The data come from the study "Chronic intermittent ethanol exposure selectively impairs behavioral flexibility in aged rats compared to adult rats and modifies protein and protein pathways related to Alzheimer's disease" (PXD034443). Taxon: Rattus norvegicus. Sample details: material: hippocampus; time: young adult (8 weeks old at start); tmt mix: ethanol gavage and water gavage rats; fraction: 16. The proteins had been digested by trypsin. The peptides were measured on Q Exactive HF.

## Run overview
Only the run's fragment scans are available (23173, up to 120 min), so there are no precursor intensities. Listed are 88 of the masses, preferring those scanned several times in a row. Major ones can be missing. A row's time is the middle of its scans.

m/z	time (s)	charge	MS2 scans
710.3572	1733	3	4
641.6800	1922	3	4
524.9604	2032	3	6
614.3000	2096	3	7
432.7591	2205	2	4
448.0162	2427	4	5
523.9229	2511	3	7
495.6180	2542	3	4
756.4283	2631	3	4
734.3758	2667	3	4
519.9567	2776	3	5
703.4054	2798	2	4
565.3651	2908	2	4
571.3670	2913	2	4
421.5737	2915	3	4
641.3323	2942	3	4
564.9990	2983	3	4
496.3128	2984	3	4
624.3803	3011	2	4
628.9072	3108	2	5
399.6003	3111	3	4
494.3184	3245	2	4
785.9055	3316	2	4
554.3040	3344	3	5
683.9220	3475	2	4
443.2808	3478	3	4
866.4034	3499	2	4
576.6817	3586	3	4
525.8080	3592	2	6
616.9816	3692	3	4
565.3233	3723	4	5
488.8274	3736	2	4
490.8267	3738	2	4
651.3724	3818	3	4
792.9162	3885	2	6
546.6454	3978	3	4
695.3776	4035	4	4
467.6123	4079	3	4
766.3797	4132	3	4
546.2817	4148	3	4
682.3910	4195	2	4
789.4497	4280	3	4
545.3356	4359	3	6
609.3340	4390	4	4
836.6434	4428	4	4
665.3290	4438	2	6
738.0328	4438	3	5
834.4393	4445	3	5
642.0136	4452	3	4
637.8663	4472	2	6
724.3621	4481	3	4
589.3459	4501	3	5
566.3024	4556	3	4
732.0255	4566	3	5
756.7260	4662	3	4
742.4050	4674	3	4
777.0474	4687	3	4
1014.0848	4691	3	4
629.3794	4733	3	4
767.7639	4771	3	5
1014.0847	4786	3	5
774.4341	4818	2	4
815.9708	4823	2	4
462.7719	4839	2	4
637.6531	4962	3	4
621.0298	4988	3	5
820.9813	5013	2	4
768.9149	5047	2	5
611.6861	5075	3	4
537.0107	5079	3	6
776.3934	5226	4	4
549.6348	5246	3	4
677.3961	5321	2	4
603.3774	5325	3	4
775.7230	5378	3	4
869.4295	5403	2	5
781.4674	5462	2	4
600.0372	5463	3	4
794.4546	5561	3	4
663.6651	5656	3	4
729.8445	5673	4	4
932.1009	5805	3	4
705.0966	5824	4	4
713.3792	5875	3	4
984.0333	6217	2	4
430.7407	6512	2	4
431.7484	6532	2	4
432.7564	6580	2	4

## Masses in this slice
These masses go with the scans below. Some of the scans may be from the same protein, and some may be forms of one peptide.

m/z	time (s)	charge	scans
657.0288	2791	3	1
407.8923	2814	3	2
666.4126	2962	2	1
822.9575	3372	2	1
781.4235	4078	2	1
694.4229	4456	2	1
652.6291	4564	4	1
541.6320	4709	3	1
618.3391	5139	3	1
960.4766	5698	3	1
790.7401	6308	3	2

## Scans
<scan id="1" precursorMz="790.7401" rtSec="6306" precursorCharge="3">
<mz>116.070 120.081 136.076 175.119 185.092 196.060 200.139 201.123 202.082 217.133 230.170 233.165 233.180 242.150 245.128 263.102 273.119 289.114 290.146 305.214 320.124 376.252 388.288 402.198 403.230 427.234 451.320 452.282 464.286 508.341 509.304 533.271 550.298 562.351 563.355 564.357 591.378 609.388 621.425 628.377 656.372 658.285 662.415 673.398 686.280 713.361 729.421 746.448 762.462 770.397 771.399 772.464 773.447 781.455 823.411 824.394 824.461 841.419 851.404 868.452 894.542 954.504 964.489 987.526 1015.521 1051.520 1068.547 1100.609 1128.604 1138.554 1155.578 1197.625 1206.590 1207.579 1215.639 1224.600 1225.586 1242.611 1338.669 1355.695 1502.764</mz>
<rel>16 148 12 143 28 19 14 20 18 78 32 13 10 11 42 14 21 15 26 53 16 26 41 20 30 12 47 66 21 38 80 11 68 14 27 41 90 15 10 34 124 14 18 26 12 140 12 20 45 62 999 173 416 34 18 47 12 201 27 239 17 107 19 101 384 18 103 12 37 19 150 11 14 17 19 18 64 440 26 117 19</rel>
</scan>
What each peak is:
ion	m/z
F immonium	120.081
Y immonium	136.076
y1	175.119
internal-IS	201.123
internal-SN	202.082
internal-PF-28	217.133
internal-IQ	242.150
internal-PF	245.128
internal-FD	263.102
y2-17	273.119
internal-SSN	289.114
y2	290.146
intact tag	305.214
internal-GFD	320.124
internal-ISSN	402.198
y3	403.230
b1	452.282
b2	509.304
y4-17	533.271
y4	550.298
a3	628.377
b3	656.372
y5	713.361
b4	771.399
y6-18	823.411
y6-17	824.394
y6	841.419
b5	868.452
y7	954.504
a6	987.526
b6	1015.521
y8-17	1051.520
y8	1068.547
a7	1100.609
b7	1128.604
y9-17	1138.554
y9	1155.578
b8-18	1197.625
b8	1215.639
y10-18	1224.600
y10-17	1225.586
y10	1242.611
y11-17	1338.669
y11	1355.695
y12	1502.764
Leading candidate: (tmtpro)-FGFDPFISSNIQYFLDR
Match confidence: 0.99
Source protein: Protein-serine/threonine kinase (Pdk3, A6IPZ9)

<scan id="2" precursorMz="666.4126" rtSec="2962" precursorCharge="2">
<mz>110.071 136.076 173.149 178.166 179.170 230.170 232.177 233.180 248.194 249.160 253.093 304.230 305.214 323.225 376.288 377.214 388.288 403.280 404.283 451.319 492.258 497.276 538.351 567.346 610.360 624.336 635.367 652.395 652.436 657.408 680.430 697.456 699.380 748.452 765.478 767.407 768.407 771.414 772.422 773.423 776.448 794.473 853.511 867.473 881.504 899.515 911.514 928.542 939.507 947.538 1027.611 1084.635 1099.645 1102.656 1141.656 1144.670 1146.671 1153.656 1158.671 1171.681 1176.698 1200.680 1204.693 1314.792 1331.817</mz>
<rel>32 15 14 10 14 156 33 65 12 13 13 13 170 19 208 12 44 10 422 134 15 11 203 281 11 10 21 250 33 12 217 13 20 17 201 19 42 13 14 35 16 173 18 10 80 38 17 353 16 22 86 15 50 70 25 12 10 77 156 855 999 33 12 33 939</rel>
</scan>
What each peak is:
ion	m/z
Y immonium	136.076
intact tag	305.214
a1	376.288
b1	404.283
y1	451.319
y2	538.351
b2	567.346
prec-18^2	657.408
y5-17	748.452
y5	765.478
b5	794.473
a6	853.511
b6	881.504
y6-17	911.514
y6	928.542
prec	1331.817
Leading candidate: (tmtpro)-VYGAVSK(tmtpro)
Match confidence: 0.80
Source protein: RAR-related orphan receptor alpha (Predicted) (Rora_predicted, A6KEW9), if the peptide is right

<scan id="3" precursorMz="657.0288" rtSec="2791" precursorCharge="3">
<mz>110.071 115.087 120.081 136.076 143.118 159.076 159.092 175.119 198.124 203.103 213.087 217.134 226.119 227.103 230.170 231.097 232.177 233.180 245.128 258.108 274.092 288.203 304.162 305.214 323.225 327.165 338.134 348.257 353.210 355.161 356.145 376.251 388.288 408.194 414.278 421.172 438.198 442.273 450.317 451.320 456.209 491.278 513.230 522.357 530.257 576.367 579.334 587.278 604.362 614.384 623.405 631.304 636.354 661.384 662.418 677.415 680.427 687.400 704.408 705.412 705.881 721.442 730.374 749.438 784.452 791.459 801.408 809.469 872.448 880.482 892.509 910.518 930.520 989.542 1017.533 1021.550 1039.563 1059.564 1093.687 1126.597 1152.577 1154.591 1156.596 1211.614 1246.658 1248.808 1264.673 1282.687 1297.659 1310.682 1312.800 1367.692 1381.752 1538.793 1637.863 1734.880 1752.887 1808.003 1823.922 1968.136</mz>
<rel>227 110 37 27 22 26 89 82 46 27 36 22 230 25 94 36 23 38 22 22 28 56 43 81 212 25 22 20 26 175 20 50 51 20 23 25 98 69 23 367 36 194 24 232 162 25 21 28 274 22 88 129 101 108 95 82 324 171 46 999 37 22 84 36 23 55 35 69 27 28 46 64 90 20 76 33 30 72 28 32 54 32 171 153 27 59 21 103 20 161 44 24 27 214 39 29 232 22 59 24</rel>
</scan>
What each peak is:
ion	m/z
internal-GT	159.076
internal-PQ-28	198.124
internal-ET-28	203.103
internal-ET-18	213.087
internal-PQ	226.119
internal-ET	231.097
internal-QE	258.108
intact tag	305.214
internal-TPQ	327.165
a1	348.257
internal-PQE	355.161
b1	376.251
y1	451.320
internal-TPQE	456.209
b2	491.278
y2	522.357
a3	576.367
b3	604.362
y3	623.405
y4-18	662.418
a4	677.415
y4	680.427
b4-18	687.400
b4	705.412
b5-18	784.452
y5-18	791.459
y5	809.469
y6-18	892.509
y6	910.518
b6	930.520
y7-18	1021.550
y7	1039.563
b7	1059.564
y9-18	1246.658
y9	1264.673
Leading candidate: (tmtpro)-ADLTPQETQ(deam)GTAK(tmtpro)
Match confidence: 0.99
Source protein: Breast carcinoma-amplified sequence 1 homolog (Bcas1, Q3ZB98)

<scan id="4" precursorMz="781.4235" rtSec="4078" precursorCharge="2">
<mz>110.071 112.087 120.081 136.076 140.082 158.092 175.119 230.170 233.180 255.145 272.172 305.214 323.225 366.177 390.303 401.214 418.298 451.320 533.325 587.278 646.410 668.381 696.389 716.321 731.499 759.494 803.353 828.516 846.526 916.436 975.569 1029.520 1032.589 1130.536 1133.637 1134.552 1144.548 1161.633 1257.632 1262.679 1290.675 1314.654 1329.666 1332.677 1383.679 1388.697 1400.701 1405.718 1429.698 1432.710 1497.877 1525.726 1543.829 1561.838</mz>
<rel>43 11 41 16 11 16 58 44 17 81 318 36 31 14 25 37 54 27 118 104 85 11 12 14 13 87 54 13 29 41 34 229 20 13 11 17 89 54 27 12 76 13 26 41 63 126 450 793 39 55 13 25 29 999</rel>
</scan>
What each peak is:
ion	m/z
R-17 immonium	112.087
y1-17	158.092
y1	175.119
y2-17	255.145
y2	272.172
intact tag	305.214
a1	390.303
y3	401.214
b1	418.298
b2	533.325
y5	587.278
b3	646.410
y6	716.321
a4	731.499
b4	759.494
y7	803.353
b5-18	828.516
b5	846.526
y8	916.436
b6	975.569
y9	1029.520
b7	1032.589
a8	1133.637
y10	1144.548
b8	1161.633
a9	1262.679
b9	1290.675
prec	1561.838
Leading candidate: (tmtpro)-LDLISEGEEPR
Match confidence: 0.99
Source protein: Equilibrative nucleoside transporter 1 (Slc29a1, O54698)

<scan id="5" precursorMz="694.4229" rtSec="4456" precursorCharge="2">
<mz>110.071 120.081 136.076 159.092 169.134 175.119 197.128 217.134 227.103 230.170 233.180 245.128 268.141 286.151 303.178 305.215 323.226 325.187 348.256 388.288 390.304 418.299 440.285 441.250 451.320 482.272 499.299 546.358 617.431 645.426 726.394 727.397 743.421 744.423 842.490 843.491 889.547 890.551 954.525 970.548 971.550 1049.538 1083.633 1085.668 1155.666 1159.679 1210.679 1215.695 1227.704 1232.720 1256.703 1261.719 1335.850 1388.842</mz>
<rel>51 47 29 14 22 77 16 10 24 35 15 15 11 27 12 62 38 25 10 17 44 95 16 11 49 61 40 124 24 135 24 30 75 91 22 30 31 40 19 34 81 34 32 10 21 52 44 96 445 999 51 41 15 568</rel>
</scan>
What each peak is:
ion	m/z
F immonium	120.081
y1	175.119
y2-17	286.151
y2	303.178
intact tag	305.215
internal-QVP	325.187
a1	390.304
b1	418.299
internal-VPFP	441.250
y4-17	482.272
y4	499.299
b2	546.358
a3	617.431
b3	645.426
y6-17	726.394
y6	743.421
y7	842.490
b5	889.547
y8	970.548
b7	1085.668
Leading candidate: (tmtpro)-IQVPFPVQR
Match confidence: 0.99
Source protein: E3 ubiquitin-protein ligase AMFR (Amfr, A0A0G2K437)

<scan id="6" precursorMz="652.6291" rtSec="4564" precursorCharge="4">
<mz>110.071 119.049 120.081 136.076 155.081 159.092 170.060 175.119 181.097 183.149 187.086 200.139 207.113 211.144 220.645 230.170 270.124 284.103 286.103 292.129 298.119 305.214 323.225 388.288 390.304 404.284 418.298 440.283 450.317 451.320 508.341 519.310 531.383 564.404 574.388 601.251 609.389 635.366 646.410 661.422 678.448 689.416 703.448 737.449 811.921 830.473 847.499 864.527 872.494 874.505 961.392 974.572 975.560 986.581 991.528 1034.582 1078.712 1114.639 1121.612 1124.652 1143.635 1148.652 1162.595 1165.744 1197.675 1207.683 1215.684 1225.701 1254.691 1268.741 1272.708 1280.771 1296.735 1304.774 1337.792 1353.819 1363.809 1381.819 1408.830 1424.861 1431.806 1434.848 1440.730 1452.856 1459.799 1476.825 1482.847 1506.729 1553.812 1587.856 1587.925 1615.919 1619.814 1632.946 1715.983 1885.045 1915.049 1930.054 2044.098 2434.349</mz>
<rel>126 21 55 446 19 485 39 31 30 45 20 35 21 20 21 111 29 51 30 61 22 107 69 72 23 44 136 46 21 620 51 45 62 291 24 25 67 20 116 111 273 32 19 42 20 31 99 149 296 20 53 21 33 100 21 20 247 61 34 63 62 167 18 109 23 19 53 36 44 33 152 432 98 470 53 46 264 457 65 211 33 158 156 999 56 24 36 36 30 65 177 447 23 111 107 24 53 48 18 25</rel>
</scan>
What each peak is:
ion	m/z
Y immonium	136.076
W immonium	159.092
internal-YQ	292.129
intact tag	305.214
a1	390.304
b1	418.298
y1	451.320
b2	531.383
y2	564.404
internal-DK(tmtpro)S	635.366
b3	646.410
y3-17	661.422
y3	678.448
y4-17	847.499
y4	864.527
b10^2	872.494
y5-17	975.560
b4	1078.712
b5	1165.744
b6	1280.771
a7	1353.819
b7-18	1363.809
b7	1381.819
a8	1424.861
b8-18	1434.848
b8	1452.856
a9	1587.925
b9	1615.919
b11	1930.054
b12	2044.098
Leading candidate: (tmtpro)-LLDK(tmtpro)SDTAYQWNLK(tmtpro)
Match confidence: 0.99
Source protein: Oligodendrocyte-myelin glycoprotein (Omg, F7EYB9)

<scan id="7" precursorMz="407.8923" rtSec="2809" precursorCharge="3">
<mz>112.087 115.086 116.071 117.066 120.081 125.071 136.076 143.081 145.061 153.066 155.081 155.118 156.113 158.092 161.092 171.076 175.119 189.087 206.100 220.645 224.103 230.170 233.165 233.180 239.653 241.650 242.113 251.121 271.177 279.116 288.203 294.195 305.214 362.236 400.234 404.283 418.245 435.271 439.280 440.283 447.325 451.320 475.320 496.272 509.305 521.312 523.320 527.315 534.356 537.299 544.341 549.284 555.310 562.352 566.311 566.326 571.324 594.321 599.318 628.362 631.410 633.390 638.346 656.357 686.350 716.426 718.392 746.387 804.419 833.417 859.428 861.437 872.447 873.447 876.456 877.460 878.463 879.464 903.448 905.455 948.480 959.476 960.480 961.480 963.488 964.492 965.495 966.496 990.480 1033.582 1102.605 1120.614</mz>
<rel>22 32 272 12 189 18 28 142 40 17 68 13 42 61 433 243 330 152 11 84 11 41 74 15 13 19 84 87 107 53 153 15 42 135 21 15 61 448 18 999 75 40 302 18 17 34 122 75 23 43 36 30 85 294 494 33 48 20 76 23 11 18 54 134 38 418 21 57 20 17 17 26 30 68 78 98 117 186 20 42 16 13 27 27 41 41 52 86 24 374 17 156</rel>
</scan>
What each peak is:
ion	m/z
R-17 immonium	112.087
F immonium	120.081
Y immonium	136.076
y1-17	158.092
y1	175.119
y2-17	271.177
y2	288.203
intact tag	305.214
y3-17	418.245
y3	435.271
y4-17	549.284
y4	566.311
a3	628.362
b3-18	638.346
b3	656.357
Leading candidate: (tmtpro)-TSYMFLR
Match confidence: 0.98
Source protein: Protein-serine/threonine kinase (Pdk3, A6IPZ9)

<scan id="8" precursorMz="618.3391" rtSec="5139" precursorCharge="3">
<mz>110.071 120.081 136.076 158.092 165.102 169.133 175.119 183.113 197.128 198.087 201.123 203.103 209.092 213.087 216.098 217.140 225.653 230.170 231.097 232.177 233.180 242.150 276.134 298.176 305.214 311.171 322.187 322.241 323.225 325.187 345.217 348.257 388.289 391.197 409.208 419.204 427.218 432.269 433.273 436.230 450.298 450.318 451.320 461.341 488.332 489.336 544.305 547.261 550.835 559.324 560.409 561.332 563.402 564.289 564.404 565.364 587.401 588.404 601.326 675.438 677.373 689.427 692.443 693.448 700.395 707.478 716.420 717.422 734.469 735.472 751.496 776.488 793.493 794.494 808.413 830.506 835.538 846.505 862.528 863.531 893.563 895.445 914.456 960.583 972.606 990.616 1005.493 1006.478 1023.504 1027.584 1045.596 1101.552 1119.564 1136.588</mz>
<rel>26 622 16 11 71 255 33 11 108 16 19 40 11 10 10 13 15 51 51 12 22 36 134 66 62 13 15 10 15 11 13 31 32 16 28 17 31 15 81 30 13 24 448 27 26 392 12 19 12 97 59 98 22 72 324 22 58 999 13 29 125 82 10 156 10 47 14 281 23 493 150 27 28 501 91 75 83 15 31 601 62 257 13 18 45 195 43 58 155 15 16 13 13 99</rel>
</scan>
What each peak is:
ion	m/z
F immonium	120.081
y1-17	158.092
y1	175.119
intact tag	305.214
y2	322.187
y3-17	419.204
b1	433.273
y3	436.230
b2-17	544.305
y4-17	547.261
b2	561.332
y4	564.289
b3-17	601.326
y5	677.373
a4	689.427
b4-17	700.395
b4	717.422
y6	808.413
b5	830.506
y7	895.445
y8-18	1005.493
y8-17	1006.478
y8	1023.504
b7-18	1027.584
b7	1045.596
y9-17	1119.564
y9	1136.588
Leading candidate: (tmtpro)-QQGVLQSMLQNFR
Match confidence: 0.99
Source protein: GPRIN family member 3 (Gprin3, A0ABK0LZG4)
Probably mixed in: (tmtpro)-ALVFQPVTELK(tmtpro) (3+), giving y1 451.320, b2 489.336, y2 564.404, b3 588.404, y3 693.448, b4 735.472, y4 794.494, b5 863.531, y5 893.563, b6 960.583, y6 990.616

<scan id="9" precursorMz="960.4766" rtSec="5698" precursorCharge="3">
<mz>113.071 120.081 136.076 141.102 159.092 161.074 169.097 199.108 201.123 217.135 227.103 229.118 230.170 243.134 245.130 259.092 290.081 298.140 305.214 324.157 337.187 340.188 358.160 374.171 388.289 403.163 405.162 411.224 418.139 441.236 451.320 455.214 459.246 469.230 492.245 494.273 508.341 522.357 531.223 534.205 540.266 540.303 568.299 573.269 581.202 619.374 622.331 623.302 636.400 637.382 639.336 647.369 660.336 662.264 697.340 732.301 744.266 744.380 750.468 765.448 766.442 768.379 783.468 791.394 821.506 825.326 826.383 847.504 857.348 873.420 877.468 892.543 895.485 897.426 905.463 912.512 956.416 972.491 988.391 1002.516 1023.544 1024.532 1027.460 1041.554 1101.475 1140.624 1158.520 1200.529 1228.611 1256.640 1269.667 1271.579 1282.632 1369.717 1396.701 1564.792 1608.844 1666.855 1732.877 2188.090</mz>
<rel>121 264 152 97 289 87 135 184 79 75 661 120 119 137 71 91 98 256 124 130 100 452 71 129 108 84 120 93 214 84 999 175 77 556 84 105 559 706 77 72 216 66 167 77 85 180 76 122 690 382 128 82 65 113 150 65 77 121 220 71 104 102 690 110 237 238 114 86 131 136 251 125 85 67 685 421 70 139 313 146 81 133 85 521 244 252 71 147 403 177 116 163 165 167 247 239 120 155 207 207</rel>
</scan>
What each peak is:
ion	m/z
F immonium	120.081
Y immonium	136.076
a2	217.135
b2	245.130
internal-APE	298.140
intact tag	305.214
internal-PEL	340.188
internal-EVE	358.160
internal-LC(cam)E	403.163
b3	405.162
internal-APEL	411.224
internal-C(cam)EQ	418.139
y1	451.320
internal-PELE	469.230
y2	522.357
internal-LC(cam)EQ	531.223
b4	534.205
internal-PELEV	568.299
internal-C(cam)EQY	581.202
y3-17	619.374
y3	636.400
b5	662.264
internal-PELEVE	697.340
y4-17	766.442
y4	783.468
b6	825.326
y5-17	895.485
y5	912.512
b7	988.391
y6-18	1023.544
y6-17	1024.532
y6	1041.554
b8	1101.475
y7	1140.624
y8	1269.667
b10	1271.579
y11	1608.844
Leading candidate: MLC(cam)EQYYLVAPELEVEEFNAK(tmtpro)
Match confidence: 0.99
Source protein: Protein-serine/threonine kinase (Pdk3, A6IPZ9)

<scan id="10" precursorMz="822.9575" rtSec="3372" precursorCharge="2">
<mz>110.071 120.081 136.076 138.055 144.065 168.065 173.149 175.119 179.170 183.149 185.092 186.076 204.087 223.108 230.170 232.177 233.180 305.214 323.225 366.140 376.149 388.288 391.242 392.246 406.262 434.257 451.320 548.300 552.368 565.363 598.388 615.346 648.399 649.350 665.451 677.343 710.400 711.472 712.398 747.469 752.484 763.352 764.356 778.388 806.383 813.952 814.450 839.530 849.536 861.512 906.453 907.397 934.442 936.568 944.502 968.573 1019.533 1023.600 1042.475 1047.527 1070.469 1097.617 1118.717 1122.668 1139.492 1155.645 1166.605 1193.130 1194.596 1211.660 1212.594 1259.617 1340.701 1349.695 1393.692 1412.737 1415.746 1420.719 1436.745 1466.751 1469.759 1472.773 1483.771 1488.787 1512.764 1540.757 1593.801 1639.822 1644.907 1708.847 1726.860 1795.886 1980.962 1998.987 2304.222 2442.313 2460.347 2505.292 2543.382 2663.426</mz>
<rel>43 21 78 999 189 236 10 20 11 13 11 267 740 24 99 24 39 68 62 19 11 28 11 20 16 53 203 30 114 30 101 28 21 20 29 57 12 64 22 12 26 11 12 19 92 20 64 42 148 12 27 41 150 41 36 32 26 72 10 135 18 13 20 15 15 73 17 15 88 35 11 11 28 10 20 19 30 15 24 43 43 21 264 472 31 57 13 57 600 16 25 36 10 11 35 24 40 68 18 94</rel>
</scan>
What each peak is:
ion	m/z
F immonium	120.081
intact tag	305.214
a1	406.262
b1	434.257
y1	451.320
b2	548.300
y2	598.388
a3	649.350
b3	677.343
y3	711.472
a4	778.388
b4	806.383
prec-18^2	813.952
prec-17^2	814.450
y4	839.530
a5	906.453
b5	934.442
y5	968.573
a6	1019.533
b6	1047.527
y6	1097.617
a7	1166.605
b7	1194.596
y7	1211.660
prec	1644.907
Leading candidate: (tmtpro)-ENEEQLFK(tmtpro)
Match confidence: 0.99
Source protein: Pleckstrin homology domain-containing family M member 2 (Plekhm2, D4A932)

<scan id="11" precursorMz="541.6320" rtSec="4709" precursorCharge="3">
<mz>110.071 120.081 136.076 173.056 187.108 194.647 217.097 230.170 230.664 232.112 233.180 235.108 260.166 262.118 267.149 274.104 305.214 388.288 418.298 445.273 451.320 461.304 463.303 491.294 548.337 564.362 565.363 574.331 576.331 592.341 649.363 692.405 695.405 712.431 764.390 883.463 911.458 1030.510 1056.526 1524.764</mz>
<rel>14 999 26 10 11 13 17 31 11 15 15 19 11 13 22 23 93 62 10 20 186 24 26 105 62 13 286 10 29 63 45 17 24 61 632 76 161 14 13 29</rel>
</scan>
What each peak is:
ion	m/z
F immonium	120.081
internal-GD	173.056
internal-FN	262.118
internal-TGD	274.104
intact tag	305.214
y1	451.320
a1	463.303
b1	491.294
y2-17	548.337
y2	565.363
b2-18	574.331
b2	592.341
b3	649.363
y3-17	695.405
y3	712.431
b4	764.390
a5	883.463
b5	911.458
Leading candidate: (tmtpro)-WTGDFFNK(tmtpro)
Match confidence: 0.99
Source protein: Chloride channel protein (Clcn6, A6IU39)

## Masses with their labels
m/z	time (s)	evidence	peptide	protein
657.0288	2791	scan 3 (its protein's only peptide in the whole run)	(tmtpro)-ADLTPQETQ(deam)GTAK(tmtpro)	Bcas1 (rests on one peptide)
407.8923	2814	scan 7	(tmtpro)-TSYMFLR	Pdk3
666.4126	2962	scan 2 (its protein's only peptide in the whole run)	(tmtpro)-VYGAVSK(tmtpro) (uncertain)	RAR-related orphan receptor alpha (Predicted) (A6KEW9), if the peptide is right (rests on one peptide)
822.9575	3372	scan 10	(tmtpro)-ENEEQLFK(tmtpro)	Plekhm2
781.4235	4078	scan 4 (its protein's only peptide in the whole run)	(tmtpro)-LDLISEGEEPR	Slc29a1 (rests on one peptide)
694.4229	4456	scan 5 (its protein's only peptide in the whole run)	(tmtpro)-IQVPFPVQR	Amfr (rests on one peptide)
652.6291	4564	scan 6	(tmtpro)-LLDK(tmtpro)SDTAYQWNLK(tmtpro)	Omg
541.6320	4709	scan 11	(tmtpro)-WTGDFFNK(tmtpro)	Clcn6
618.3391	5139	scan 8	(tmtpro)-QQGVLQSMLQNFR	Gprin3
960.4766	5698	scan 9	MLC(cam)EQYYLVAPELEVEEFNAK(tmtpro)	Pdk3
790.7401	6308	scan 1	(tmtpro)-FGFDPFISSNIQYFLDR	Pdk3

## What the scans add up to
- Scans 1, 7 and 9: 3 peptides of Protein-serine/threonine kinase (Pdk3, A6IPZ9). These scans cover residues 44-50, 137-153 and 206-226 of its 415 residues.